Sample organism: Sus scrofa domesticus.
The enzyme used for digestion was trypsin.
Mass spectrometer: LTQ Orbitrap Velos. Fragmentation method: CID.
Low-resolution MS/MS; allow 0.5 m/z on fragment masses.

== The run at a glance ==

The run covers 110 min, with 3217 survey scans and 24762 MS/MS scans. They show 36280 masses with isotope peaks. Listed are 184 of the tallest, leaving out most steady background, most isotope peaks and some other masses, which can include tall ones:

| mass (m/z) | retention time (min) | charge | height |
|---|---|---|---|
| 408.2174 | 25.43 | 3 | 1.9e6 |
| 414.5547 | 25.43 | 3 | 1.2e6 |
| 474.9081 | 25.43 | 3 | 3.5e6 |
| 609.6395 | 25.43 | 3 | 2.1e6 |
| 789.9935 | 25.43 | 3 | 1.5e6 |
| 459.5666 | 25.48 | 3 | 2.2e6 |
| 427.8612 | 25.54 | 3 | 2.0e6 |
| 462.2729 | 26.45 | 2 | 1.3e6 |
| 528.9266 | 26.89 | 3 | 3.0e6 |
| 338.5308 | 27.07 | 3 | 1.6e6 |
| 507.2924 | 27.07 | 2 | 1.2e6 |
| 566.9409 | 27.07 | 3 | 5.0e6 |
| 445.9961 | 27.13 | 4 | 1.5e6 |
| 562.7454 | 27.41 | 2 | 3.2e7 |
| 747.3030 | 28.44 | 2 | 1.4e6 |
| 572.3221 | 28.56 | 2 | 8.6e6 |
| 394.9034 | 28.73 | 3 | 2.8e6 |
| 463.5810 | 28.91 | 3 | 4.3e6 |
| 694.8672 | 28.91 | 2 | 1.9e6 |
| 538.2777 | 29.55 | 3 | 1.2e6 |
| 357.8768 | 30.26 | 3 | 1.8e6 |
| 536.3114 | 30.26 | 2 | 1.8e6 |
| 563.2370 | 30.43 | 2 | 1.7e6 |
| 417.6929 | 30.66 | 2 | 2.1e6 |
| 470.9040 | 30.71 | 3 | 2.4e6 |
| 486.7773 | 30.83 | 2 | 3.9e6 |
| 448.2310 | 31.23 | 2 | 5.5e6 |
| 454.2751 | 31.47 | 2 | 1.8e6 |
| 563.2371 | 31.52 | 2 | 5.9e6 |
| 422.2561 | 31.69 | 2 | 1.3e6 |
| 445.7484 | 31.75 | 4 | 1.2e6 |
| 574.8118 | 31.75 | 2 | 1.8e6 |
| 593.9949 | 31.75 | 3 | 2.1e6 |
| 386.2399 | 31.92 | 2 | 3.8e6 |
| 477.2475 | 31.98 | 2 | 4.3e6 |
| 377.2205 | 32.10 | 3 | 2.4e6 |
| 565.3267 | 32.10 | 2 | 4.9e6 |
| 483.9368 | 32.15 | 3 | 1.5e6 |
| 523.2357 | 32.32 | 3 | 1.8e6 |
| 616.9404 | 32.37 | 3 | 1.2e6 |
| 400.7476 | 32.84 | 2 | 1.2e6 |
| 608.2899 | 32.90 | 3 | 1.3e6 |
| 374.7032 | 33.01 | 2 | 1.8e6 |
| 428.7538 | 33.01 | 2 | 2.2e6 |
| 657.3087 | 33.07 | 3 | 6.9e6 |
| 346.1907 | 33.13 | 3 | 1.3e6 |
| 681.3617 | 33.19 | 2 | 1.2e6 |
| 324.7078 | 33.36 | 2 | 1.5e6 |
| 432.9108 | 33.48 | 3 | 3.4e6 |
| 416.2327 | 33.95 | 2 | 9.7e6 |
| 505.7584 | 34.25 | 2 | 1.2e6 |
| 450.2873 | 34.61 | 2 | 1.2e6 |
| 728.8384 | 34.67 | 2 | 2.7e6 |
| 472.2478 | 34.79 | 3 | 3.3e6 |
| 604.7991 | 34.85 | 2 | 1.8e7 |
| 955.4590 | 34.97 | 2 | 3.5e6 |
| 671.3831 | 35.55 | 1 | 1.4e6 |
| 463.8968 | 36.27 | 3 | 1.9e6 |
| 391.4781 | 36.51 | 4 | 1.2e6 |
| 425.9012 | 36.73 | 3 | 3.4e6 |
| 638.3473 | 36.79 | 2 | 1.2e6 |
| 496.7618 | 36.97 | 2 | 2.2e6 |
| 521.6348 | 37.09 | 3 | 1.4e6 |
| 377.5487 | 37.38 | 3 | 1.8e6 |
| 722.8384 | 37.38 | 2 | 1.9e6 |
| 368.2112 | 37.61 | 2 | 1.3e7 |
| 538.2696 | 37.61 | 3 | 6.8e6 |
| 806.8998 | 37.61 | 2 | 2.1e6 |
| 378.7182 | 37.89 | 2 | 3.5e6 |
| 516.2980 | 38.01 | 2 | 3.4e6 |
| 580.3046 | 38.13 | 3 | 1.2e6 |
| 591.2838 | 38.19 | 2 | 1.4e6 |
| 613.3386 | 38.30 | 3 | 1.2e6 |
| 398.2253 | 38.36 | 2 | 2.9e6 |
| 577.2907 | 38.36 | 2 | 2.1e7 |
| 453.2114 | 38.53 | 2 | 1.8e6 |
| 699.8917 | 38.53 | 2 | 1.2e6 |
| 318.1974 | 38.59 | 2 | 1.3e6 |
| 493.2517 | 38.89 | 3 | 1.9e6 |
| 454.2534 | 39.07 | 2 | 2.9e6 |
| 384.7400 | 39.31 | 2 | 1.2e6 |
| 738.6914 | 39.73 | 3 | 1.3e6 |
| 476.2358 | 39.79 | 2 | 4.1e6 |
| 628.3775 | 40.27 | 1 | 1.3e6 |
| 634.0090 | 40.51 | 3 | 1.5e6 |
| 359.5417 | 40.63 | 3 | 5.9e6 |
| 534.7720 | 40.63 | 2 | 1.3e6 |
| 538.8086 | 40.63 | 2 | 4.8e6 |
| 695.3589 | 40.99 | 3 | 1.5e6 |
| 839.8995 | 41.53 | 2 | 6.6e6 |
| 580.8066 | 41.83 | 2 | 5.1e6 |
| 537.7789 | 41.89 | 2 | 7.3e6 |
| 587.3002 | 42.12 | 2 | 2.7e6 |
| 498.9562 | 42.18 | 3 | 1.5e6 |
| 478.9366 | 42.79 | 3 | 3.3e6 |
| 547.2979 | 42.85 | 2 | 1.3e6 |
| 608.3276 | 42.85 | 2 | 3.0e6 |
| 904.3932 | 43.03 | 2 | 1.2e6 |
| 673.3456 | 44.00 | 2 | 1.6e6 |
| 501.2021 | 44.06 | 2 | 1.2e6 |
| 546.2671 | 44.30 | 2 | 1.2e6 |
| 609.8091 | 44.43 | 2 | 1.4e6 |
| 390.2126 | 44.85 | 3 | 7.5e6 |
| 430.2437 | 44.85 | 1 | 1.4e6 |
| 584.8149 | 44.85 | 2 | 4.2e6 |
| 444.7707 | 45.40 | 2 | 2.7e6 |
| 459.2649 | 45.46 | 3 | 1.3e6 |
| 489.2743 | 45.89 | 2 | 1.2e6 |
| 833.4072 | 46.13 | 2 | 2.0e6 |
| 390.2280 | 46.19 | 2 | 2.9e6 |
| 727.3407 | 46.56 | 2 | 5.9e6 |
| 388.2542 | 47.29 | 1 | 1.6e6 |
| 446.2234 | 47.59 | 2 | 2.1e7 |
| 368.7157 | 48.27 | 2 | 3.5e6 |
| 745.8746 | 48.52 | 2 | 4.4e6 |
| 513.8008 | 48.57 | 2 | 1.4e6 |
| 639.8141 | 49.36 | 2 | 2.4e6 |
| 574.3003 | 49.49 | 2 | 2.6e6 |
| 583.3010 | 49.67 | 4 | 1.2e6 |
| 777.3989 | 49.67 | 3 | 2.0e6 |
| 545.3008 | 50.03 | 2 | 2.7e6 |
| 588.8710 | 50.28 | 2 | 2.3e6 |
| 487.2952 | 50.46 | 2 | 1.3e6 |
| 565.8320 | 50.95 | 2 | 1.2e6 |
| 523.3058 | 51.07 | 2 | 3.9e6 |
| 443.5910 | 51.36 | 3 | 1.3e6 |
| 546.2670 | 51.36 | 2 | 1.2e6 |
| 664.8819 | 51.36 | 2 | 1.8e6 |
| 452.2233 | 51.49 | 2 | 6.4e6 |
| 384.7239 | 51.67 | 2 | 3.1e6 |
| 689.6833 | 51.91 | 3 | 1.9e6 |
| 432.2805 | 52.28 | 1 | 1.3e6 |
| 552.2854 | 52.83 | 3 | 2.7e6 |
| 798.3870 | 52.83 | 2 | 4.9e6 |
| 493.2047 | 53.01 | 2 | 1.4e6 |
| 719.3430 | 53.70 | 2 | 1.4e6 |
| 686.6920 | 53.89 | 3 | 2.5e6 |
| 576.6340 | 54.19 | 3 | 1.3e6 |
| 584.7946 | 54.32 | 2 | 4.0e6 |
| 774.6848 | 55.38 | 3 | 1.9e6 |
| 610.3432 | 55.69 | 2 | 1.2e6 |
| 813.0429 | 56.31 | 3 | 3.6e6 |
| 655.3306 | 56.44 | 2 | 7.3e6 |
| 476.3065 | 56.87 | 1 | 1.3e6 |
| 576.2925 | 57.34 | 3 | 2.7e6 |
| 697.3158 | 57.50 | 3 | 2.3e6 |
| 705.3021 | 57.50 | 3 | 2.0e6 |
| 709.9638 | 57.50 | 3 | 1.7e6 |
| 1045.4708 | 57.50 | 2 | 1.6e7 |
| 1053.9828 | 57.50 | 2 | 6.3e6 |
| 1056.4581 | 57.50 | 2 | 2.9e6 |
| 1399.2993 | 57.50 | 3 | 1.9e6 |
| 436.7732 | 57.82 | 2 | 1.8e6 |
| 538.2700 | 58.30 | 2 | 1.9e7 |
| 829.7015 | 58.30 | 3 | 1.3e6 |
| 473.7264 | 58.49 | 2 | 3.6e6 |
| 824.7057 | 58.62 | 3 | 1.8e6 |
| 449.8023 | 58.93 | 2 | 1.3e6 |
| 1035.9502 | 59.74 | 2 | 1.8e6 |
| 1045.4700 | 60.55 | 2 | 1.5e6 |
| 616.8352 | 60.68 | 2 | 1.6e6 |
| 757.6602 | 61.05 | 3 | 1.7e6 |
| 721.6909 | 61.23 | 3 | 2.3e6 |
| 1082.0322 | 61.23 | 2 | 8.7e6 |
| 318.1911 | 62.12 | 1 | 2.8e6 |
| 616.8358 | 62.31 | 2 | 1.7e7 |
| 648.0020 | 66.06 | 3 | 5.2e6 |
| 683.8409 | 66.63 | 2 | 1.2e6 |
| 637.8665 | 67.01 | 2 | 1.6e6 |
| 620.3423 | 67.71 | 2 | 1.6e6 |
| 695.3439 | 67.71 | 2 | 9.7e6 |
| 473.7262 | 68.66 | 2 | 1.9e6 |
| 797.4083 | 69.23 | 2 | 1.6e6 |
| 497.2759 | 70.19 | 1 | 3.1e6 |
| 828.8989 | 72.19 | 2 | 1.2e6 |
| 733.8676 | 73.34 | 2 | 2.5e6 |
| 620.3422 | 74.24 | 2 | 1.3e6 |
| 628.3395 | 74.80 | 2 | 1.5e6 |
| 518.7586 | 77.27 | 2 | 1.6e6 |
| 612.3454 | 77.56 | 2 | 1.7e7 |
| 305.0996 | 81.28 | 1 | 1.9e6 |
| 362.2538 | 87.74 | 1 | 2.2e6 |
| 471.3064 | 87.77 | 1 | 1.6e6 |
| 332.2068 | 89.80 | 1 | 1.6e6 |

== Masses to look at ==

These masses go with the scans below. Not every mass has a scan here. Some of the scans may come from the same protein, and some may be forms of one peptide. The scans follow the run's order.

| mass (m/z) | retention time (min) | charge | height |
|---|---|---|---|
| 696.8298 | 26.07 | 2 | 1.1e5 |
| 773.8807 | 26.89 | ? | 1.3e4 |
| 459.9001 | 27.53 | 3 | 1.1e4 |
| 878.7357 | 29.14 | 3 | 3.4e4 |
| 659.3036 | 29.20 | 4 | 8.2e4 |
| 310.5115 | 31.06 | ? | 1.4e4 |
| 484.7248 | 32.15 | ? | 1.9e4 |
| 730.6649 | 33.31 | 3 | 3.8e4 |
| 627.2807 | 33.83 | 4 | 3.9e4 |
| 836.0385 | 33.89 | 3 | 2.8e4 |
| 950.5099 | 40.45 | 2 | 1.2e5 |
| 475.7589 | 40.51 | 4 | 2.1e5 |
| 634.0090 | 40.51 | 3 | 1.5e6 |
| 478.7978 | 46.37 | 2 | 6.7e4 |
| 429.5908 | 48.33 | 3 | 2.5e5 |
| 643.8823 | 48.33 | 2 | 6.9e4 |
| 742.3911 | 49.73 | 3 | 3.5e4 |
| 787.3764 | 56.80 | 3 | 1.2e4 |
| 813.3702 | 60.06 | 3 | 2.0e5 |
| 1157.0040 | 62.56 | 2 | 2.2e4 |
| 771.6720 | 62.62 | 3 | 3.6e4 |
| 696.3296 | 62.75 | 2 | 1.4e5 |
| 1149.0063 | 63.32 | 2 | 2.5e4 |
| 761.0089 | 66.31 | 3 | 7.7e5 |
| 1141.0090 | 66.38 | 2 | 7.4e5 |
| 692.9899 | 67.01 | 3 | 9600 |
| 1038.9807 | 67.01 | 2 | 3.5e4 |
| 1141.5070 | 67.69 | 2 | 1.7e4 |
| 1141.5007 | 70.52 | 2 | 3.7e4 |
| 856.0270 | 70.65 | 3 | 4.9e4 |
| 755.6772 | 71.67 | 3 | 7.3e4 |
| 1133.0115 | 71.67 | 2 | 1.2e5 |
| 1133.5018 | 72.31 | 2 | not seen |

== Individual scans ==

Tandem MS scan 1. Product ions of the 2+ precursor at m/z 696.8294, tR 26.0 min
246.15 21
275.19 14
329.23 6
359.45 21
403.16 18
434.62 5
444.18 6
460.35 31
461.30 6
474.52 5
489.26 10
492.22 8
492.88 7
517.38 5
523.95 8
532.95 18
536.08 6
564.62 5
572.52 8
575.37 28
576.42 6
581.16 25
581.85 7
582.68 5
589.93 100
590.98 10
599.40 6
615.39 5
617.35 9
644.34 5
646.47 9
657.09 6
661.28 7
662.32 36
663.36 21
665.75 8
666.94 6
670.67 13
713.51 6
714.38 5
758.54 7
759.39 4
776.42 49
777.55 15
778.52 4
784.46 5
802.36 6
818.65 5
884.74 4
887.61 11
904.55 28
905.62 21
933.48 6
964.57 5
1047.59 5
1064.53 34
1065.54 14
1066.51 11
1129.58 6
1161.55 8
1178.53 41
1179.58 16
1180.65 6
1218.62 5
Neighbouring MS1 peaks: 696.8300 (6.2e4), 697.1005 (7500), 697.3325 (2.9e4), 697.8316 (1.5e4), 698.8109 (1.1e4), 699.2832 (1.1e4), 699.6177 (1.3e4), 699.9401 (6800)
Ranked matches:
1. TLNC[Carbamidomethyl]QNSDTLAR | very high
Source protein: Lysozyme like 4 (LYZL4, A0A8D1GZ77)
Fragment annotation: 246.15 y2, 359.45 y3, 460.35 y4, 575.37 y5, 662.32 y6, 776.42 y7, 904.55 y8, 1064.53 y9, 532.95 y9++, 1178.53 y10, 589.93 y10++, 646.47 y11++, 329.23 b3, 489.26 b4, 617.35 b5, 933.48 b8, 1218.62 b11, 644.34 y6-H2O, 758.54 y7-H2O, 1047.59 y9-NH3, 1161.55 y10-NH3, 599.40 b5-H2O, 1129.58 b10-H2O, 576.42 y5 isotope, 777.55 y7 isotope, 905.62 y8 isotope, 1065.54 y9 isotope, 1179.58 y10 isotope

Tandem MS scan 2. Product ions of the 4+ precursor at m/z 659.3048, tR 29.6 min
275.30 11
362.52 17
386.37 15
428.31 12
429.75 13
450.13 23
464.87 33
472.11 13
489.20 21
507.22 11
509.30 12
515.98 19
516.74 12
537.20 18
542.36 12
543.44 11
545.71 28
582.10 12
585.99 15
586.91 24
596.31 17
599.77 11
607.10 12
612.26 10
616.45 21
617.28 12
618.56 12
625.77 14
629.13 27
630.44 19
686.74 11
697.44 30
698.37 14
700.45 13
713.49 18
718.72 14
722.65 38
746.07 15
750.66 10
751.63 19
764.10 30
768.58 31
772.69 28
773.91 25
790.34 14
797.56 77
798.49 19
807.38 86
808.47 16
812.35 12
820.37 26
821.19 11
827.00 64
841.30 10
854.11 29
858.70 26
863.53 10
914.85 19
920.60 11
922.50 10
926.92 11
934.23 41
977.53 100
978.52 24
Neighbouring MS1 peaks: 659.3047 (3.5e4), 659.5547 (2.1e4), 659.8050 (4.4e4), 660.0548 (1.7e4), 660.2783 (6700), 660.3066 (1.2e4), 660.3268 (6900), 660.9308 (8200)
Ranked matches:
1. GVC[Carbamidomethyl]KDHAC[Carbamidomethyl]IGTEDTIGIC[Carbamidomethyl]NEEKK | very high
Source protein: Beta-defensin 130-like (LOC110257049, A0A8D1MMU6)
Fragment annotation: 275.30 y2, 807.38 y6, 920.60 y7, 977.53 y8, 718.72 y12++, 797.56 y14++, 854.11 y15++, 934.23 y16++, 827.00 y21+++, 697.44 b6, 768.58 b7, 464.87 b8++, 722.65 b13++, 428.31 b4-NH3, 542.36 b5-H2O, 764.10 b14-H2O++, 698.37 b6 isotope, 808.47 y6 isotope, 978.52 y8 isotope

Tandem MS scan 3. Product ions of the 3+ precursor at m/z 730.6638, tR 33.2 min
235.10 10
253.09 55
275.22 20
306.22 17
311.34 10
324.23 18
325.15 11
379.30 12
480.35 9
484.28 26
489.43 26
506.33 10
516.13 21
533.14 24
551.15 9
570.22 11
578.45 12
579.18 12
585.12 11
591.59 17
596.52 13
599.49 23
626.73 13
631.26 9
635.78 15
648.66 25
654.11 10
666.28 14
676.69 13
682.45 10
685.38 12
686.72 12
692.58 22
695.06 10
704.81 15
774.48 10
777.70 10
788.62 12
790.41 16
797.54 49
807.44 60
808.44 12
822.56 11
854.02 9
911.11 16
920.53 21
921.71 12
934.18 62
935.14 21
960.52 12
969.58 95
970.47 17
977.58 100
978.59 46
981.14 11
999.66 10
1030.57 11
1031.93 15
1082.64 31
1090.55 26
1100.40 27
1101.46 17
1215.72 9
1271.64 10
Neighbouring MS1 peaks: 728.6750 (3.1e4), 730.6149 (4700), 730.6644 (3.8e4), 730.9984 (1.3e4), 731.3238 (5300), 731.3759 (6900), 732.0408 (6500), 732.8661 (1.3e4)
Relative to scan 2, the neutral mass is about 444.22 Da lighter. The peaks in common include scan 2's y2, y6, y7, y8, y14++, y15++ and y16++. Shifted by that mass: that scan's b6 to 253.09 (b2 here), b7 to 324.23 (b3 here).
Ranked matches:
1. DHAC[Carbamidomethyl]IGTEDTIGIC[Carbamidomethyl]NEEKK | very high
Source protein: Beta-defensin 130-like (LOC110257049, A0A8D1MMU6)
Fragment annotation: 275.22 y2, 533.14 y4, 807.44 y6, 920.53 y7, 977.58 y8, 489.43 y8++, 1090.55 y9, 596.52 y10++, 797.54 y14++, 854.02 y15++, 934.18 y16++, 969.58 y17++, 253.09 b2, 324.23 b3, 484.28 b4, 1100.40 b10, 551.15 b10++, 635.78 b12++, 790.41 y6-NH3, 235.10 b2-H2O, 306.22 b3-H2O, 579.18 b5-H2O, 654.11 y11++ or b6, 692.58 b13++ or y18+++, 960.52 y8-NH3 or y17-H2O++, 808.44 y6 isotope, 921.71 y7 isotope, 978.59 y8 isotope, 1101.46 b10 isotope

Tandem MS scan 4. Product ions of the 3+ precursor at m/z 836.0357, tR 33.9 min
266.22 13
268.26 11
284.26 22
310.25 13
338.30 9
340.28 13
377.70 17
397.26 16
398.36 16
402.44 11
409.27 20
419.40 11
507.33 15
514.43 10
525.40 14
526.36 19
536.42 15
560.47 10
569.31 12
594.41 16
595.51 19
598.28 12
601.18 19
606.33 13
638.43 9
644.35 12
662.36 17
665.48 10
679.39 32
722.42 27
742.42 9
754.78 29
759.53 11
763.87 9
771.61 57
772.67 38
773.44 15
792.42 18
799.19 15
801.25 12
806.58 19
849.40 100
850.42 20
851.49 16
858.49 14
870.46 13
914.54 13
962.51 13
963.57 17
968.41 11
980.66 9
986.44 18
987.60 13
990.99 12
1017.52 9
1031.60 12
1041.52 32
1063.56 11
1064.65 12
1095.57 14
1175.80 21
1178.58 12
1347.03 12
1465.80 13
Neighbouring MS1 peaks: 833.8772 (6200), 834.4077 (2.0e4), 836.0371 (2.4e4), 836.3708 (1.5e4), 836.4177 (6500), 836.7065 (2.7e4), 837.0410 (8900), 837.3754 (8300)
Against scan 2, the neutral mass is about 128.10 Da lighter. Shared peaks include scan 2's b13++. Moved by the same mass: that scan's y6 to 679.39 (y5 here), y7 to 792.42 (y6 here), y8 to 849.40 (y7 here).
Ranked matches:
1. GVC[Carbamidomethyl]KDHAC[Carbamidomethyl]IGTEDTIGIC[Carbamidomethyl]NEEK | very high
Source protein: Beta-defensin 130-like (LOC110257049, A0A8D1MMU6)
Fragment annotation: 679.39 y5, 792.42 y6, 849.40 y7, 962.51 y8, 1063.56 y9, 1178.58 y10, 1465.80 y13, 1031.60 y18++, 1095.57 y19++, 1175.80 y20++, 560.47 b5, 1041.52 b9, 722.42 b13++, 914.54 b17++, 662.36 y5-NH3, 340.28 y5++ or b6-H2O++, 850.42 y7 isotope

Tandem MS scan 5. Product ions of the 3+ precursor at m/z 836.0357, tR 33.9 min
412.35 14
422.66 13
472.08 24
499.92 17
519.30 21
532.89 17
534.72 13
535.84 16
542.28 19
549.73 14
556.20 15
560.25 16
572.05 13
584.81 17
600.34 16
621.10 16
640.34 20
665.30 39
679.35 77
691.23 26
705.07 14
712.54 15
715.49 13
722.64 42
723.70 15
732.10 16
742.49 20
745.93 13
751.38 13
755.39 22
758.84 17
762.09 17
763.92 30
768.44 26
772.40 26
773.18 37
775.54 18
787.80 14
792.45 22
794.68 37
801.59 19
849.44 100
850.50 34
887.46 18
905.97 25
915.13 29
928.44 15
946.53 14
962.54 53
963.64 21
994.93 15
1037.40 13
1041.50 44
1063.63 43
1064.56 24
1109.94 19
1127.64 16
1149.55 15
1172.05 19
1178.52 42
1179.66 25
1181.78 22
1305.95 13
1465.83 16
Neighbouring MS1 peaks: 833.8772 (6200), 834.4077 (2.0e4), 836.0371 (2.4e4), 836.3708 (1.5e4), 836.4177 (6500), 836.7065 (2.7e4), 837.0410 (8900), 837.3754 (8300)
The same precursor as scan 4 and at about the same time. Shared peaks include that scan's b13++, y5, y6, y7, y8, y9, y10 and y13.
Ranked matches:
1. GVC[Carbamidomethyl]KDHAC[Carbamidomethyl]IGTEDTIGIC[Carbamidomethyl]NEEK | very high
Source protein: Beta-defensin 130-like (LOC110257049, A0A8D1MMU6)
Fragment annotation: 519.30 y4, 679.35 y5, 792.45 y6, 849.44 y7, 962.54 y8, 1063.63 y9, 1178.52 y10, 705.07 y12++, 1465.83 y13, 560.25 b5, 768.44 b7, 928.44 b8, 1041.50 b9, 549.73 b10++, 600.34 b11++, 722.64 b13++, 773.18 b14++, 542.28 b5-H2O, 751.38 b7-NH3, 763.92 b14-H2O++, 850.50 y7 isotope, 963.64 y8 isotope, 1064.56 y9 isotope, 1179.66 y10 isotope

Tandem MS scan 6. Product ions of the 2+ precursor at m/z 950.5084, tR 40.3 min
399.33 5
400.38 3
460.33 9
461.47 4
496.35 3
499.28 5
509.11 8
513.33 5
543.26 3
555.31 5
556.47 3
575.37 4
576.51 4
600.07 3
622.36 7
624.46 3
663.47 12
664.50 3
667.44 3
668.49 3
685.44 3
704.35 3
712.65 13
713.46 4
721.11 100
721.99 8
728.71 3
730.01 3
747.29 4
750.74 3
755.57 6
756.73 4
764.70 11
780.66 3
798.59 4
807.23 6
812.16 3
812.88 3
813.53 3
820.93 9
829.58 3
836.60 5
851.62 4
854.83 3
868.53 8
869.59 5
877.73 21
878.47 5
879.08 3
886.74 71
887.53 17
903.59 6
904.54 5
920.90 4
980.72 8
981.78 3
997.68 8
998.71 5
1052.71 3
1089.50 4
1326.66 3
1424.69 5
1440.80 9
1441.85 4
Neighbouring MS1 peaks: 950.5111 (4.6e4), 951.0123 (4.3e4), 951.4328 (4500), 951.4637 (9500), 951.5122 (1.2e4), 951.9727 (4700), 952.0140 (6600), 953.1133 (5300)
Ranked matches:
1. RIERELAEAQEDSILK | very high
Source protein: ATP synthase F(0) complex subunit e, mitochondrial (ATP5ME, Q9MYT8)
Fragment annotation: 460.33 y4, 575.37 y5, 704.35 y6, 903.59 y8, 399.33 b3, 555.31 b4, 868.53 b7, 997.68 b8, 663.47 b11++, 1440.80 b12, 721.11 b12++, 764.70 b13++, 820.93 b14++, 877.73 b15++, 667.44 b5-NH3, 780.66 b6-NH3, 851.62 b7-NH3, 980.72 b8-NH3, 461.47 y4 isotope, 869.59 b7 isotope, 981.78 b8-NH3 isotope, 998.71 b8 isotope, 1441.85 b12 isotope

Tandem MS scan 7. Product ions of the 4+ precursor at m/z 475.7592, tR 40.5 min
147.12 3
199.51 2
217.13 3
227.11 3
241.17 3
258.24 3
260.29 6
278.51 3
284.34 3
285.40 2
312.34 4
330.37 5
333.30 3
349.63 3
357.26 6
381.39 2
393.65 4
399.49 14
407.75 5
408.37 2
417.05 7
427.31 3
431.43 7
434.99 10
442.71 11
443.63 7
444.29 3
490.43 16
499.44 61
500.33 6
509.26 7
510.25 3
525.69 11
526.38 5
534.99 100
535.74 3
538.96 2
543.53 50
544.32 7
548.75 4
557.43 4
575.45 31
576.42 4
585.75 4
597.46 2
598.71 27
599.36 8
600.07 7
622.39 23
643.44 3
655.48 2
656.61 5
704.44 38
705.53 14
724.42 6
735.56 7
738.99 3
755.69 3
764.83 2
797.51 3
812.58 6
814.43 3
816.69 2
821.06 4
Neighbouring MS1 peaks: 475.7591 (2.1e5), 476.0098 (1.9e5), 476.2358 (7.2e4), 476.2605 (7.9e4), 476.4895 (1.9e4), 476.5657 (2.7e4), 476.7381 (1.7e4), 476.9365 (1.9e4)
Ranked matches:
1. RIERELAEAQEDSILK | very high
Source protein: ATP synthase F(0) complex subunit e, mitochondrial (ATP5ME, Q9MYT8)
Fragment annotation: 147.12 y1, 260.29 y2, 575.45 y5, 704.44 y6, 797.51 b6, 434.99 b7++, 499.44 b8++, 534.99 b9++, 598.71 b10++, 442.71 b11+++, 543.53 y10-H2O++, 490.43 b8-H2O++, 399.49 b6++ or b3, 576.42 y5 isotope, 705.53 y6 isotope

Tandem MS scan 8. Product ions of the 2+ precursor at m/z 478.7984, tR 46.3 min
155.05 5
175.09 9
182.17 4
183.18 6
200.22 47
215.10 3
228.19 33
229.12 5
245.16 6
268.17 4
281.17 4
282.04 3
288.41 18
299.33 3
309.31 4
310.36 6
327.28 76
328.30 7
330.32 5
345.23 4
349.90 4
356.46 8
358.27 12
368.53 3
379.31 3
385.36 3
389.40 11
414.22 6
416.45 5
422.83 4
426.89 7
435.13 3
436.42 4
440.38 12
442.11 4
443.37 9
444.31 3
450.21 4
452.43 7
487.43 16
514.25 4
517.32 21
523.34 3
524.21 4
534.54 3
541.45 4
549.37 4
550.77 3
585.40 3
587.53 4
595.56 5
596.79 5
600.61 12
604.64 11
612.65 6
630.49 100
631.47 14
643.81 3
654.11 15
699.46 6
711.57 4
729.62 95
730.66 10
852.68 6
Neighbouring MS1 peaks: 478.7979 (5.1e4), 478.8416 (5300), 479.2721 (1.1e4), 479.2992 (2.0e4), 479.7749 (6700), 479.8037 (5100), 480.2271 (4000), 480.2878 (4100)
Ranked matches:
1. NLVLQTLR | high
Source protein: Testis-specific serine/threonine-protein kinase 4 (TSSK4, A0A287AY08)
Fragment annotation: 175.09 y1, 288.41 y2, 389.40 y3, 517.32 y4, 630.49 y5, 729.62 y6, 228.19 b2, 327.28 b3, 440.38 b4, 711.57 y6-H2O, 309.31 b3-H2O, 310.36 b3-NH3, 200.22 a2, 299.33 a3, 631.47 y5 isotope, 730.66 y6 isotope

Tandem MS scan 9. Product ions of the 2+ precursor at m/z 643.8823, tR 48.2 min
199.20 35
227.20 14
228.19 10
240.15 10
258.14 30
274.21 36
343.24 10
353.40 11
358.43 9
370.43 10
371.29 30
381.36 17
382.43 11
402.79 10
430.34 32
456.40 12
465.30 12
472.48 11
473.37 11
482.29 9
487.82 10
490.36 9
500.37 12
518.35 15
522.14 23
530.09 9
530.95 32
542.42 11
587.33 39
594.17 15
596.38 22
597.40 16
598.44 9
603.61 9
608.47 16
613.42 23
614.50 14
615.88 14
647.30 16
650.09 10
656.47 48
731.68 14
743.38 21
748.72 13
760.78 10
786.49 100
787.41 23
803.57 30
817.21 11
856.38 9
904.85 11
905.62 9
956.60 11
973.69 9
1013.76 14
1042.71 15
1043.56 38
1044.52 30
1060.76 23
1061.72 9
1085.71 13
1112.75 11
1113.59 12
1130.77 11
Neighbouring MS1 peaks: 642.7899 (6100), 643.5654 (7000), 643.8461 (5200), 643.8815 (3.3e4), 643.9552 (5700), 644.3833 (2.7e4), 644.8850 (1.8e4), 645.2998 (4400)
Ranked matches:
1. ILSGIFPERVR | very high
Source protein: Speriolin (A0A8D0NCJ6)
Fragment annotation: 274.21 y2, 430.34 y3, 656.47 y5, 803.57 y6, 973.69 y8, 1060.76 y9, 530.95 y9++, 587.33 y10++, 227.20 b2, 371.29 b4, 1013.76 b9, 1112.75 b10, 786.49 y6-NH3, 956.60 y8-NH3, 613.42 b6-H2O, 199.20 a2, 343.24 a4, 456.40 a5, 787.41 y6-NH3 isotope, 1061.72 y9 isotope

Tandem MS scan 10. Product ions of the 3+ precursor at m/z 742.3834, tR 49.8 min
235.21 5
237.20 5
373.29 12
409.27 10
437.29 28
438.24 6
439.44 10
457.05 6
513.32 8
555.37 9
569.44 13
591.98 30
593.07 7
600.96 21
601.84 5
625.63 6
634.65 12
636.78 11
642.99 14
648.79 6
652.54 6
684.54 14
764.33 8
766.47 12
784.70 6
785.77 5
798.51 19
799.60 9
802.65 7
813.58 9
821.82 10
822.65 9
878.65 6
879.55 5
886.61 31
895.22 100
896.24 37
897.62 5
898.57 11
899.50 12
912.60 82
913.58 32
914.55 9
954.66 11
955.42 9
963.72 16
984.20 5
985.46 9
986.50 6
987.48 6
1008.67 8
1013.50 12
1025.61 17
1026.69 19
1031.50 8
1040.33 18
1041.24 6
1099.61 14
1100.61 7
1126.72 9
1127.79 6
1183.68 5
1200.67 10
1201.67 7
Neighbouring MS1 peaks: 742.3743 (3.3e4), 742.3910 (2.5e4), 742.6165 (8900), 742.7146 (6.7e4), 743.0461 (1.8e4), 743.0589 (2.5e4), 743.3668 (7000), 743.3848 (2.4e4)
Ranked matches:
1. LTQVIEN[Deamidated]WTNQNLSFAAFK | low
2. LTQVIENWTN[Deamidated]QNLSFAAFK | very low
3. LTQVIENWTNQNLSFAAFK picked at isotope +1 | very low
Source protein: AAA+ ATPase domain-containing protein (A0A8D1PY09), if the peptide is right
Fragment annotation under the best match: 897.62 y8, 1025.61 y9, 513.32 y9++, 555.37 b5, 684.54 b6, 985.46 b8, 1200.67 b10, 600.96 b10++, 821.82 b14++, 895.22 b15++, 1040.33 b18++, 766.47 y7-NH3, 591.98 b10-H2O++, 886.61 b15-H2O++, 986.50 b8 isotope, 1201.67 b10 isotope

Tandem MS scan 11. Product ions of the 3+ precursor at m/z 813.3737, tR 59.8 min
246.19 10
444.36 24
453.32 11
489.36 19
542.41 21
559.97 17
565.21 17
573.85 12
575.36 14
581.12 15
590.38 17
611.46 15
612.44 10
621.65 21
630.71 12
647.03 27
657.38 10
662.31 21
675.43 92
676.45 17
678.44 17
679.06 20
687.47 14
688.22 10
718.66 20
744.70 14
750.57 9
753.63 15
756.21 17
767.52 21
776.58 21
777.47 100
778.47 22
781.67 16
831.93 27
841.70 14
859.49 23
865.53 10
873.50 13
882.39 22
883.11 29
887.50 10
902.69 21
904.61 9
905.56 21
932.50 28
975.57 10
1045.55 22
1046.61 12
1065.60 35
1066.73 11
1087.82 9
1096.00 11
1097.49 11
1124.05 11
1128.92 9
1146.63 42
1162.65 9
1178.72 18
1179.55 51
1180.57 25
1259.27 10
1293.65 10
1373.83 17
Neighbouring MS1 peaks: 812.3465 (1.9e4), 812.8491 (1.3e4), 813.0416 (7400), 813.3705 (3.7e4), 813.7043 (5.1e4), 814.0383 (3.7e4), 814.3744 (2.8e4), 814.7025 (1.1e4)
Against scan 1, this peptide measures about 1045.46 Da heavier. The peaks in common include that scan's y2, y5, y6 and y10++.
Ranked matches:
1. RGM[Oxidation]GAWPSWTLNC[Carbamidomethyl]QN[Deamidated]SDTLAR | low
2. RGM[Oxidation]GAWPSWTLNC[Carbamidomethyl]Q[Deamidated]NSDTLAR | low
The site of the modification is ambiguous.
Source protein: Lysozyme like 4 (LYZL4, A0A8D1GZ77)
Fragment annotation under the best match: 246.19 y2, 575.36 y5, 662.31 y6, 777.47 y7, 905.56 y8, 453.32 y8++, 1065.60 y9, 1179.55 y10, 590.38 y10++, 647.03 y11++, 882.39 y15++, 975.57 y16++, 489.36 b5, 675.43 b6, 859.49 b8, 1045.55 b9, 1146.63 b10, 573.85 b10++, 630.71 b11++, 1373.83 b12, 687.47 b12++, 767.52 b13++, 932.50 b16++, 887.50 y8-H2O, 657.38 b6-H2O, 678.44 b12-H2O++, 676.45 b6 isotope, 778.47 y7 isotope, 1046.61 b9 isotope, 1066.73 y9 isotope, 1180.57 y10 isotope

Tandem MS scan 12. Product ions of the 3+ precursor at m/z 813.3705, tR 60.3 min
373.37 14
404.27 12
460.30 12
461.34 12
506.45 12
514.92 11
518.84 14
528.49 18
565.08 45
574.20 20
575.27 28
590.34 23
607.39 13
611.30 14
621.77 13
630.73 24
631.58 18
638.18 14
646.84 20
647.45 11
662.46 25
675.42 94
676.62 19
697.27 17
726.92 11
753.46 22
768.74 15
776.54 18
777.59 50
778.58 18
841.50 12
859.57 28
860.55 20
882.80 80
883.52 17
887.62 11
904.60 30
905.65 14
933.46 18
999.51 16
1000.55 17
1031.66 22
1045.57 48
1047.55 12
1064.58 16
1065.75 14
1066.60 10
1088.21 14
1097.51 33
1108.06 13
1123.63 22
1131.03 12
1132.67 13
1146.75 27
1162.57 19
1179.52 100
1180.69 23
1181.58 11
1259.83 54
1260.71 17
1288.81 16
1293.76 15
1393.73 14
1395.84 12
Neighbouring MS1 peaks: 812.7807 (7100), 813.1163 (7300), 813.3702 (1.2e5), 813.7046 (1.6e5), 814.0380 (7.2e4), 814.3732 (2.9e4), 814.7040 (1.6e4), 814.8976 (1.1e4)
Ranked matches:
1. RGM[Oxidation]GAWPSWTLNC[Carbamidomethyl]QN[Deamidated]SDTLAR | low
2. RGM[Oxidation]GAWPSWTLN[Deamidated]C[Carbamidomethyl]QNSDTLAR | very low
3. RGM[Oxidation]GAWPSWTLNC[Carbamidomethyl]Q[Deamidated]NSDTLAR | very low
4. RGMGAW[Oxidation]PSWTLN[Deamidated]C[Carbamidomethyl]QNSDTLAR | very low
The site of the modification is ambiguous.
Source protein: Lysozyme like 4 (LYZL4, A0A8D1GZ77)
Fragment annotation under the best match: 460.30 y4, 575.27 y5, 662.46 y6, 777.59 y7, 1179.52 y10, 590.34 y10++, 646.84 y11++, 1393.73 y12, 882.80 y15++, 675.42 b6, 859.57 b8, 1045.57 b9, 1146.75 b10, 574.20 b10++, 1259.83 b11, 630.73 b11++, 887.62 y8-H2O, 1047.55 y9-H2O, 841.50 b8-H2O, 565.08 b10-H2O++, 1088.21 b19-H2O++, 1123.63 b20-H2O++, 1132.67 b20++ or y20-H2O++, 778.58 y7 isotope, 860.55 b8 isotope, 1180.69 y10 isotope, 1260.71 b11 isotope

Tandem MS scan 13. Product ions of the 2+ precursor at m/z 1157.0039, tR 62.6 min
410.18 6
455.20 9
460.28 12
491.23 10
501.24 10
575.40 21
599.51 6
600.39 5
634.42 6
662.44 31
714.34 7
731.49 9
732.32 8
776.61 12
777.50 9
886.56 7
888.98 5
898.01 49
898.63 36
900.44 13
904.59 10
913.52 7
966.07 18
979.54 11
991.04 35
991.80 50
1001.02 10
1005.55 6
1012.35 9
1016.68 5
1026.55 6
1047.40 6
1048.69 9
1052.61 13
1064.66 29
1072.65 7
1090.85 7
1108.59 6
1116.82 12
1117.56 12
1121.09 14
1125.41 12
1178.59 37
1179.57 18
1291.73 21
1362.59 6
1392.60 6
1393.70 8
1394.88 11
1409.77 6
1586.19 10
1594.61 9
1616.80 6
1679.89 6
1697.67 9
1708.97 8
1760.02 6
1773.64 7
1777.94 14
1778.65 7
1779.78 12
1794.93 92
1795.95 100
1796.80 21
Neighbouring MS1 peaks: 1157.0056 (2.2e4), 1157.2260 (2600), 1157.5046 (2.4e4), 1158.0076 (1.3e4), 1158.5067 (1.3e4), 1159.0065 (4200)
Compared with scan 1, the neutral mass is about 920.35 Da heavier. Recurring here: scan 1's y4, y5, y6, y7, y8, y9 and y10. Moved by the same mass: that scan's b4 to 1409.77 (b12 here).
Ranked matches:
1. GM[Oxidation]GAWPSW[Dioxidation]TLNC[Carbamidomethyl]QNSDTLAR | high
Source protein: Lysozyme like 4 (LYZL4, A0A8D1GZ77)
Fragment annotation: 460.28 y4, 575.40 y5, 662.44 y6, 776.61 y7, 904.59 y8, 1064.66 y9, 1178.59 y10, 1291.73 y11, 1794.93 y15, 898.01 y15++, 991.04 y16++, 1026.55 y17++, 1409.77 b12, 886.56 y8-H2O, 1679.89 y14-H2O, 1777.94 y15-NH3, 888.98 y15-H2O++, 501.24 b5-H2O, 1005.55 b9-NH3, 1117.56 b10-H2O, 1392.60 b12-NH3, 491.23 a5, 1179.57 y10 isotope, 1795.95 y15 isotope

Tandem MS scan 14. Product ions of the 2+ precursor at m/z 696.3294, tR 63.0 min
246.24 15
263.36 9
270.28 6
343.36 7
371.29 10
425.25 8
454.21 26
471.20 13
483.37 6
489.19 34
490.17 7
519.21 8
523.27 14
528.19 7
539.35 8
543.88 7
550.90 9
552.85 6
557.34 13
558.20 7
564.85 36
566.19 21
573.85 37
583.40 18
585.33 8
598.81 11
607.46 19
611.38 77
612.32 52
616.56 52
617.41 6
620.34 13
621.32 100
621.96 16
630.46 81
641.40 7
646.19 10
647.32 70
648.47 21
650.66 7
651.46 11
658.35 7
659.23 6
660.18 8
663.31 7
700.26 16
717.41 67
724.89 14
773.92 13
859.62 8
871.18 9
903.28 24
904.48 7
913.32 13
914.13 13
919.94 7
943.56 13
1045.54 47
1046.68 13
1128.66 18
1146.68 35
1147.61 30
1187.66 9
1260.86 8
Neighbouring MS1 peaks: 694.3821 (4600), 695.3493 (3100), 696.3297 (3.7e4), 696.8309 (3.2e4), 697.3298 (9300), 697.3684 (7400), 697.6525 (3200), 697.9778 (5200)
Ranked matches:
1. RGM[Oxidation]GAWPSWTLN | very high
Source protein: Lysozyme like 4 (LYZL4, A0A8D1GZ77)
Fragment annotation: 246.24 y2, 620.34 y5, 717.41 y6, 903.28 y7, 489.19 b5, 859.62 b8, 1045.54 b9, 523.27 b9++, 1146.68 b10, 573.85 b10++, 630.46 b11++, 343.36 b3-H2O, 471.20 b5-H2O, 658.35 b6-NH3, 1128.66 b10-H2O, 490.17 b5 isotope, 1046.68 b9 isotope, 1147.61 b10 isotope

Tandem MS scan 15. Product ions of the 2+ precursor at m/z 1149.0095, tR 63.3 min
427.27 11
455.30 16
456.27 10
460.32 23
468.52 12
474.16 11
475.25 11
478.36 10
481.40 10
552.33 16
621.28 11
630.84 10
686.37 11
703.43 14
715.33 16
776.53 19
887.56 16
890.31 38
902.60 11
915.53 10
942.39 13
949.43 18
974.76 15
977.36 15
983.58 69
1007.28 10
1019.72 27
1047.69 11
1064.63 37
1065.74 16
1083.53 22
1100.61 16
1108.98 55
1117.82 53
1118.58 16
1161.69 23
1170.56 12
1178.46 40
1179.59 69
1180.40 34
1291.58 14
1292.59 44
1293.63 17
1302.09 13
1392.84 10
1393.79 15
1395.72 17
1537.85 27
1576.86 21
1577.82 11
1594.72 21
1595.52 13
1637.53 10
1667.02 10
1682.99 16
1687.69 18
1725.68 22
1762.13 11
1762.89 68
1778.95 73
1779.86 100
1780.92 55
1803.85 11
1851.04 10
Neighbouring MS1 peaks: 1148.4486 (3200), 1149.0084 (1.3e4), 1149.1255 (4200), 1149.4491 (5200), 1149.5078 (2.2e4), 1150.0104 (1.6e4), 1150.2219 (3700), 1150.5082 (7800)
Ranked matches:
1. GM[Oxidation]GAWPSW[Oxidation]TLNC[Carbamidomethyl]QNSDTLAR | very low
2. GMGAW[Oxidation]PSW[Oxidation]TLNC[Carbamidomethyl]QNSDTLAR | very low
The site of the modification is ambiguous.
Source protein: Lysozyme like 4 (LYZL4, A0A8D1GZ77), if the peptide is right
Fragment annotation under the best match: 460.32 y4, 776.53 y7, 1064.63 y9, 1178.46 y10, 1291.58 y11, 1392.84 y12, 1594.72 y13, 1778.95 y15, 890.31 y15++, 703.43 b7, 1393.79 b12, 1576.86 y13-H2O, 887.56 b8-H2O or y8-NH3, 1065.74 y9 isotope, 1577.82 y13-H2O isotope

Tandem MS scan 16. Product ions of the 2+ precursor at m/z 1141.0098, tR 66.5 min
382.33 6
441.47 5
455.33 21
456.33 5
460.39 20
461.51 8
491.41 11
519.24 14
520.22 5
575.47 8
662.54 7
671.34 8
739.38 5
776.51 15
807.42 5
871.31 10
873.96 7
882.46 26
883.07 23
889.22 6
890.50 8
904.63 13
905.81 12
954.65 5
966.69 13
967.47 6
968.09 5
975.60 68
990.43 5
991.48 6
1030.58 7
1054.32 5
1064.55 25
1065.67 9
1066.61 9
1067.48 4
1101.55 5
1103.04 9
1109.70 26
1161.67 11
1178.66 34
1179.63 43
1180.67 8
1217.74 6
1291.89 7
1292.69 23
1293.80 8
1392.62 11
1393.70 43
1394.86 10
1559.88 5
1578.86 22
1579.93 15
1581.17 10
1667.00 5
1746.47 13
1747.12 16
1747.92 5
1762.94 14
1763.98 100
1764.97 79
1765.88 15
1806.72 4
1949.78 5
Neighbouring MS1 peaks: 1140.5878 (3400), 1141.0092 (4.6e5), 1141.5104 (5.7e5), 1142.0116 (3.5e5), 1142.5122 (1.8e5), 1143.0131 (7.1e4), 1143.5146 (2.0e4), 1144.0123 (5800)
Relative to scan 13, this peptide measures about 31.99 Da lighter. Recurring here: that scan's y4, y5, y6, y7, y8, y9 and y10. Moved by the same mass: scan 13's y15 to 1762.94.
Ranked matches:
1. GM[Oxidation]GAWPSWTLNC[Carbamidomethyl]QNSDTLAR | very high
Source protein: Lysozyme like 4 (LYZL4, A0A8D1GZ77)
Fragment annotation: 460.39 y4, 575.47 y5, 662.54 y6, 776.51 y7, 904.63 y8, 1064.55 y9, 1178.66 y10, 1392.62 y12, 1578.86 y13, 1762.94 y15, 519.24 b5, 990.43 b9, 1217.74 b11, 1161.67 y10-NH3, 491.41 a5, 461.51 y4 isotope, 520.22 b5 isotope, 1065.67 y9 isotope, 1579.93 y13 isotope

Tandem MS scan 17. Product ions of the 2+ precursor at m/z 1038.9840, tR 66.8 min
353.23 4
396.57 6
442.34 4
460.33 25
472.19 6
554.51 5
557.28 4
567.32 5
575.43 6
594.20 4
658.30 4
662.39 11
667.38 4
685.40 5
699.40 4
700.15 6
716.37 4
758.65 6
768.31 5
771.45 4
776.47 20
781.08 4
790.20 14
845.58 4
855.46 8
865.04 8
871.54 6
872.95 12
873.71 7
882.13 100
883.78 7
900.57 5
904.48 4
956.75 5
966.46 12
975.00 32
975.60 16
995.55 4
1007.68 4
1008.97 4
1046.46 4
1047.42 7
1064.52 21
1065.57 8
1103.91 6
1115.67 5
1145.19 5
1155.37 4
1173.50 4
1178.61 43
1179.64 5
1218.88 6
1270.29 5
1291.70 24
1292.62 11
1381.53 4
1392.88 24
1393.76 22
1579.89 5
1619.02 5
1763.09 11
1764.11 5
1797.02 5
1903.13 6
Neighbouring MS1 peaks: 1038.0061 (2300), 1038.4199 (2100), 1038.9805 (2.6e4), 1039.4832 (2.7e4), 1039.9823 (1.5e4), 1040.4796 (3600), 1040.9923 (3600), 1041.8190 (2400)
Against scan 1, the neutral mass is about 684.31 Da heavier. The peaks in common include scan 1's y4, y5, y6, y7, y8, y9 and y10. Shifted by that mass: scan 1's b4 to 1173.50 (b10 here).
Ranked matches:
1. GAWPSWTLNC[Carbamidomethyl]QNSDTLAR | very high
Source protein: Lysozyme like 4 (LYZL4, A0A8D1GZ77)
Fragment annotation: 460.33 y4, 575.43 y5, 662.39 y6, 776.47 y7, 904.48 y8, 1064.52 y9, 1178.61 y10, 1291.70 y11, 1392.88 y12, 790.20 y13++, 1763.09 y15, 882.13 y15++, 975.00 y16++, 685.40 b6, 1173.50 b10, 442.34 y4-H2O, 557.28 y5-H2O, 1046.46 y9-H2O, 872.95 y15-H2O++, 667.38 b6-H2O, 768.31 b7-H2O, 995.55 b9-H2O, 871.54 a8, 1065.57 y9 isotope, 1179.64 y10 isotope, 1292.62 y11 isotope, 1393.76 y12 isotope, 1764.11 y15 isotope

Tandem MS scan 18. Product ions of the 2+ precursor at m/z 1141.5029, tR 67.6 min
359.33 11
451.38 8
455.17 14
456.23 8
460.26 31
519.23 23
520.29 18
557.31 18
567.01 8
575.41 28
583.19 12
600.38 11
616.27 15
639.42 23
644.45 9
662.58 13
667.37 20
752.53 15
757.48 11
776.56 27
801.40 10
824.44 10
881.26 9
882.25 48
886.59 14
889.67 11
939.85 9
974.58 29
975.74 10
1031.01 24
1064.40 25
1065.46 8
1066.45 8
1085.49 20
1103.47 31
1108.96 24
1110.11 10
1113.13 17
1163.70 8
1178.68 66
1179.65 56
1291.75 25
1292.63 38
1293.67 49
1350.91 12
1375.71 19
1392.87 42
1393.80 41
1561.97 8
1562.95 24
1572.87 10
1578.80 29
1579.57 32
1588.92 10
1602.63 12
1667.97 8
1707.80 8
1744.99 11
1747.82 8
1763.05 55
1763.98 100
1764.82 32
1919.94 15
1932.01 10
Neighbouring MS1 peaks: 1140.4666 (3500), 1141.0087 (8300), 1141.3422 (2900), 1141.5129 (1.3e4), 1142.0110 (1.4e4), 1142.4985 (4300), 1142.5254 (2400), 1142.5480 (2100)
Against scan 16, this peptide measures about 0.99 Da heavier. Shared peaks include that scan's b5, y4, y5, y6, y7 and y9.
Ranked matches:
1. GM[Oxidation]GAWPSWTLN[Deamidated]C[Carbamidomethyl]QNSDTLAR | moderate
2. GM[Oxidation]GAWPSWTLNC[Carbamidomethyl]Q[Deamidated]NSDTLAR | very low
The site of the modification is ambiguous.
Source protein: Lysozyme like 4 (LYZL4, A0A8D1GZ77)
Fragment annotation under the best match: 359.33 y3, 460.26 y4, 575.41 y5, 662.58 y6, 776.56 y7, 1064.40 y9, 1292.63 y11, 1579.57 y13, 1763.98 y15, 882.25 y15++, 1113.13 y19++, 519.23 b5, 616.27 b6, 1103.47 b10, 1707.80 b15, 557.31 y5-H2O, 644.45 y6-H2O, 1375.71 y12-H2O, 1085.49 b10-H2O, 1602.63 b14-H2O, 1065.46 y9 isotope, 1764.82 y15 isotope

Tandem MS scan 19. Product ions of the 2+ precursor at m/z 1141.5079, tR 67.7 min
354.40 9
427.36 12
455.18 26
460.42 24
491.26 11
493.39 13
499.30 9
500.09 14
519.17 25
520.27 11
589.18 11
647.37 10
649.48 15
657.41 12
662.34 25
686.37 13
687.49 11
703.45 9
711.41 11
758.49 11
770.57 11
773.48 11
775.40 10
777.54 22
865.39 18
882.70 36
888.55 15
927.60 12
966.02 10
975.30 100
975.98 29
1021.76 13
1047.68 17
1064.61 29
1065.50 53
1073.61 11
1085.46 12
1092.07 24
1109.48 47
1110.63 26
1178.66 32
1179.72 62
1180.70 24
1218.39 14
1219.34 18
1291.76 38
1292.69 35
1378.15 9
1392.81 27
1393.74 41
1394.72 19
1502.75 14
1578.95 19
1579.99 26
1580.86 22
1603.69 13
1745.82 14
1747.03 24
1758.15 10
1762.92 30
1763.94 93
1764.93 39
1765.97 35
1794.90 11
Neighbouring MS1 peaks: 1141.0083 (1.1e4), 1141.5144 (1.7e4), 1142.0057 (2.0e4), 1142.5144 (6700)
Compared with scan 16, this peptide measures about 1.00 Da heavier. Recurring here: that scan's b5, y4 and y6.
Ranked matches:
1. GM[Oxidation]GAWPSWTLNC[Carbamidomethyl]QN[Deamidated]SDTLAR | low
2. GM[Oxidation]GAWPSWTLN[Deamidated]C[Carbamidomethyl]QNSDTLAR | very low
3. GM[Oxidation]GAWPSWTLNC[Carbamidomethyl]Q[Deamidated]NSDTLAR | very low
The site of the modification is ambiguous.
Source protein: Lysozyme like 4 (LYZL4, A0A8D1GZ77)
Fragment annotation under the best match: 460.42 y4, 662.34 y6, 777.54 y7, 1065.50 y9, 1179.72 y10, 1292.69 y11, 1393.74 y12, 1579.99 y13, 1763.94 y15, 882.70 y15++, 975.30 y16++, 519.17 b5, 703.45 b7, 888.55 y8-NH3, 1745.82 y15-H2O, 1085.46 b10-H2O, 1603.69 b14-NH3, 491.26 a5, 520.27 b5 isotope, 1180.70 y10 isotope, 1394.72 y12 isotope, 1580.86 y13 isotope, 1764.93 y15 isotope

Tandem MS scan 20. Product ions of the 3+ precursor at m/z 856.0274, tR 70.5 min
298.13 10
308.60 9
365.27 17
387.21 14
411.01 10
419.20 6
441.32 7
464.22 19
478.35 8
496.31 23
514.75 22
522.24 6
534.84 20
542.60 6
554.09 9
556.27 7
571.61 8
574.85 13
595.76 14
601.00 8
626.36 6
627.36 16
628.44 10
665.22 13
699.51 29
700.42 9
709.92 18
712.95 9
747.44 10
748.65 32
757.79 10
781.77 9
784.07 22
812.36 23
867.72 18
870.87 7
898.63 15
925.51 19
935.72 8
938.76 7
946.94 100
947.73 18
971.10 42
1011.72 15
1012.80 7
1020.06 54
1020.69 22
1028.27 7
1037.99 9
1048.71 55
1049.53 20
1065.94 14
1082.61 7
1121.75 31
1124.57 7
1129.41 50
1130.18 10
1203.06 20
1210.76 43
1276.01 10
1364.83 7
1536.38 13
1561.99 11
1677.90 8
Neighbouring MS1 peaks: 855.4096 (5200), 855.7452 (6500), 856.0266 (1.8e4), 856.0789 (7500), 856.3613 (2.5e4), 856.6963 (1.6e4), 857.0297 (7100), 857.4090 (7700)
Ranked matches: no confident match

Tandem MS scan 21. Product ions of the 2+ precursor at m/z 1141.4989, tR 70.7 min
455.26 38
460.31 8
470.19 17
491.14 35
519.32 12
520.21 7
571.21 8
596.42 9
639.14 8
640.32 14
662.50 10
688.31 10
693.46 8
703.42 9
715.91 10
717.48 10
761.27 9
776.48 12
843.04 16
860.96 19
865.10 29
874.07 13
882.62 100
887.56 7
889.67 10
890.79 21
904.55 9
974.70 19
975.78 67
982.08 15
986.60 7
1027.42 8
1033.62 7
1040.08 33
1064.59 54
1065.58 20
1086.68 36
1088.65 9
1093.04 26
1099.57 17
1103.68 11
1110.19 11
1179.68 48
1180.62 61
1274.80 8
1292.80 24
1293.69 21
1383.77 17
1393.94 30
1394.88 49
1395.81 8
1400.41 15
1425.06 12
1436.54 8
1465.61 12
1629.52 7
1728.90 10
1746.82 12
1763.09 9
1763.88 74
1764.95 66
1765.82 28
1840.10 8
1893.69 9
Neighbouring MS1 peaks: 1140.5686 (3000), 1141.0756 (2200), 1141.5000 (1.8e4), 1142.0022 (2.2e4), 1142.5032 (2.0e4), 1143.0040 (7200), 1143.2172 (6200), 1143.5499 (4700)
Against scan 16, the neutral mass is about 0.98 Da heavier. The peaks in common include scan 16's b5, y4, y6, y7, y8 and y9.
Ranked matches:
1. GM[Oxidation]GAWPSWTLN[Deamidated]C[Carbamidomethyl]QNSDTLAR | high
2. GM[Oxidation]GAWPSWTLNC[Carbamidomethyl]Q[Deamidated]NSDTLAR | very low
The site of the modification is ambiguous.
Source protein: Lysozyme like 4 (LYZL4, A0A8D1GZ77)
Fragment annotation under the best match: 460.31 y4, 662.50 y6, 776.48 y7, 904.55 y8, 1064.59 y9, 1179.68 y10, 1292.80 y11, 1393.94 y12, 1763.88 y15, 882.62 y15++, 975.78 y16++, 519.32 b5, 703.42 b7, 889.67 b8, 1103.68 b10, 887.56 y8-NH3, 1274.80 y11-H2O, 1746.82 y15-NH3, 1065.58 y9 isotope, 1293.69 y11 isotope, 1764.95 y15 isotope

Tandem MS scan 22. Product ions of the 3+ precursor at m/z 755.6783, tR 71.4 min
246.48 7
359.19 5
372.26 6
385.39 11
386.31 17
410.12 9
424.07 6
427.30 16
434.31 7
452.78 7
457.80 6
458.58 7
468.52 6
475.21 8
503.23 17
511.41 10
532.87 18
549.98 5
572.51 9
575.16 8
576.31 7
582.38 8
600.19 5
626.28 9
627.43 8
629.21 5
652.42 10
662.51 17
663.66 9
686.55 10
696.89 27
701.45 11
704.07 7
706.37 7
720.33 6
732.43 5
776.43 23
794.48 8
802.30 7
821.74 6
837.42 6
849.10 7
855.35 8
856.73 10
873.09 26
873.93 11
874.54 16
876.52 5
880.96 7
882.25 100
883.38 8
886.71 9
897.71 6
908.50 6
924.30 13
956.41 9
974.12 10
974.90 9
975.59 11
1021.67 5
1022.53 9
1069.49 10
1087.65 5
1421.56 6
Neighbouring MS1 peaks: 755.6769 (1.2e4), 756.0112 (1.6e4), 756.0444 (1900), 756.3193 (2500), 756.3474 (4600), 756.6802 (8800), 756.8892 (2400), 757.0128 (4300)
Compared with scan 16, this peptide measures about 15.99 Da lighter. The peaks in common include scan 16's y5, y6 and y7. Shifted by that mass: scan 16's b5 to 503.23.
Ranked matches:
1. GMGAWPSWTLNC[Carbamidomethyl]QNSDTLAR | very high
Source protein: Lysozyme like 4 (LYZL4, A0A8D1GZ77)
Fragment annotation: 359.19 y3, 575.16 y5, 662.51 y6, 776.43 y7, 452.78 y8++, 532.87 y9++, 696.89 y12++, 882.25 y15++, 503.23 b5, 600.19 b6, 1087.65 b10, 802.30 b14++, 582.38 b6-H2O, 855.35 b8-H2O, 956.41 b9-H2O, 1069.49 b10-H2O, 475.21 a5, 873.09 y15-H2O++ or b8, 663.66 y6 isotope

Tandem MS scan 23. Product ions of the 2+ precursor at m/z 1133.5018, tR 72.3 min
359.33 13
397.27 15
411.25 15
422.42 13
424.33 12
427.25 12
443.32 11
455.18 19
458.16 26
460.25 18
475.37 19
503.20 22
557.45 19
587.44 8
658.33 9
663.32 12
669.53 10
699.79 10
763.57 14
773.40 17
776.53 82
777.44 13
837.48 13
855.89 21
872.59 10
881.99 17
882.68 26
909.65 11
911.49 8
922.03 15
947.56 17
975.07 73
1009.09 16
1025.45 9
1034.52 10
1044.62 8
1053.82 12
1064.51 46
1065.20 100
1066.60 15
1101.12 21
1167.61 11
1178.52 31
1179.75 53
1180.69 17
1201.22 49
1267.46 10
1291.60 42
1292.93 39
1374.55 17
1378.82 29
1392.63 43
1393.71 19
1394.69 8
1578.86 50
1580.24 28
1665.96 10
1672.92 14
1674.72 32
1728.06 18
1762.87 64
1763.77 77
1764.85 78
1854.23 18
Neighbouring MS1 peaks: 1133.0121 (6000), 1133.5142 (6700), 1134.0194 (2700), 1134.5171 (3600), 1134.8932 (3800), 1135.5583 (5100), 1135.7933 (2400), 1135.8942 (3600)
Ranked matches:
1. GMGAWPSWTLNC[Carbamidomethyl]QNSDTLAR picked at isotope +1 | moderate
Source protein: Lysozyme like 4 (LYZL4, A0A8D1GZ77), if the peptide is right
Fragment annotation: 359.33 y3, 460.25 y4, 776.53 y7, 1064.51 y9, 1178.52 y10, 1291.60 y11, 1392.63 y12, 1578.86 y13, 1762.87 y15, 881.99 y15++, 975.07 y16++, 503.20 b5, 443.32 y4-NH3, 777.44 y7 isotope, 1393.71 y12 isotope, 1763.77 y15 isotope

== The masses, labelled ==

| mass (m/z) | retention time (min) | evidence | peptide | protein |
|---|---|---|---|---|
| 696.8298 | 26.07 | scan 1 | TLNC[Carbamidomethyl]QNSDTLAR | LYZL4 |
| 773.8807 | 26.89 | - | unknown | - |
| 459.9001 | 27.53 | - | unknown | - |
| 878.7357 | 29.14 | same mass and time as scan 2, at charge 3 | GVC[Carbamidomethyl]KDHAC[Carbamidomethyl]IGTEDTIGIC[Carbamidomethyl]NEEKK | Beta-defensin 130-like (A0A8D1MMU6) |
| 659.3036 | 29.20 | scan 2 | GVC[Carbamidomethyl]KDHAC[Carbamidomethyl]IGTEDTIGIC[Carbamidomethyl]NEEKK | Beta-defensin 130-like (A0A8D1MMU6) |
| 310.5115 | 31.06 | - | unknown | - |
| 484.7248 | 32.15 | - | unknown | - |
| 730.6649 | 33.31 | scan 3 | DHAC[Carbamidomethyl]IGTEDTIGIC[Carbamidomethyl]NEEKK | Beta-defensin 130-like (A0A8D1MMU6) |
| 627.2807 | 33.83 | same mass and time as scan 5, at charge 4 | GVC[Carbamidomethyl]KDHAC[Carbamidomethyl]IGTEDTIGIC[Carbamidomethyl]NEEK | Beta-defensin 130-like (A0A8D1MMU6) |
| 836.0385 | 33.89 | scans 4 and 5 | GVC[Carbamidomethyl]KDHAC[Carbamidomethyl]IGTEDTIGIC[Carbamidomethyl]NEEK | Beta-defensin 130-like (A0A8D1MMU6) |
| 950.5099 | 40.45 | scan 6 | RIERELAEAQEDSILK | ATP5ME |
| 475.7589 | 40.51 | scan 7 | RIERELAEAQEDSILK | ATP5ME |
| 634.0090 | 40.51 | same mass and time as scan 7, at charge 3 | RIERELAEAQEDSILK | ATP5ME |
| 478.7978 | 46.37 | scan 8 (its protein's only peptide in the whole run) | NLVLQTLR | TSSK4 (rests on one peptide) |
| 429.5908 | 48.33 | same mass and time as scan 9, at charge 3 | ILSGIFPERVR | Speriolin (A0A8D0NCJ6) |
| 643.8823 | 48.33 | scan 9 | ILSGIFPERVR | Speriolin (A0A8D0NCJ6) |
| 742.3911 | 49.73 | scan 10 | LTQVIEN[Deamidated]WTNQNLSFAAFK (only a guess) | AAA+ ATPase domain-containing protein (A0A8D1PY09), if the peptide is right |
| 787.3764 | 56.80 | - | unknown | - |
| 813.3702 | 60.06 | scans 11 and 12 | RGM[Oxidation]GAWPSWTLNC[Carbamidomethyl]QN[Deamidated]SDTLAR (site uncertain) | LYZL4 |
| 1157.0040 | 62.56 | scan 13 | GM[Oxidation]GAWPSW[Dioxidation]TLNC[Carbamidomethyl]QNSDTLAR | LYZL4 |
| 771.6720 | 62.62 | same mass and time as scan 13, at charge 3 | GM[Oxidation]GAWPSW[Dioxidation]TLNC[Carbamidomethyl]QNSDTLAR | LYZL4 |
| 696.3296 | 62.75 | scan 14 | RGM[Oxidation]GAWPSWTLN | LYZL4 |
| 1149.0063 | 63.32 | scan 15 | GM[Oxidation]GAWPSW[Oxidation]TLNC[Carbamidomethyl]QNSDTLAR (only a guess) | LYZL4, if the peptide is right |
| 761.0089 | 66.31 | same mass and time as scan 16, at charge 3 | GM[Oxidation]GAWPSWTLNC[Carbamidomethyl]QNSDTLAR | LYZL4 |
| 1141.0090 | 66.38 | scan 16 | GM[Oxidation]GAWPSWTLNC[Carbamidomethyl]QNSDTLAR | LYZL4 |
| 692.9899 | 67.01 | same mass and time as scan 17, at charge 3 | GAWPSWTLNC[Carbamidomethyl]QNSDTLAR | LYZL4 |
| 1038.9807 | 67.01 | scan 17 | GAWPSWTLNC[Carbamidomethyl]QNSDTLAR | LYZL4 |
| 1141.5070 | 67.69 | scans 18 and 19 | GM[Oxidation]GAWPSWTLN[Deamidated]C[Carbamidomethyl]QNSDTLAR (site uncertain) | LYZL4 |
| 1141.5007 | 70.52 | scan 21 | GM[Oxidation]GAWPSWTLN[Deamidated]C[Carbamidomethyl]QNSDTLAR (site uncertain) | LYZL4 |
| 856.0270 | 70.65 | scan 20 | unknown | - |
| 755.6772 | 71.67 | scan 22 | GMGAWPSWTLNC[Carbamidomethyl]QNSDTLAR | LYZL4 |
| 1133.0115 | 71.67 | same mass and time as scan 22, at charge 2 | GMGAWPSWTLNC[Carbamidomethyl]QNSDTLAR | LYZL4 |
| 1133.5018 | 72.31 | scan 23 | GMGAWPSWTLNC[Carbamidomethyl]QNSDTLAR picked at isotope +1 (uncertain) | LYZL4, if the peptide is right |

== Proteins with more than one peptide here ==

- Scans 1, 11, 12, 13, 14, 16, 17, 18, 19, 21 and 22: 5 peptides of Lysozyme like 4 (LYZL4, A0A8D1GZ77). These scans cover residues 118-138 of its 145 residues. Scans 15 and 23 may belong here too.
- Scans 2, 3, 4 and 5: 3 peptides of Beta-defensin 130-like (LOC110257049, A0A8D1MMU6). These scans cover residues 36-58 of its 79 residues.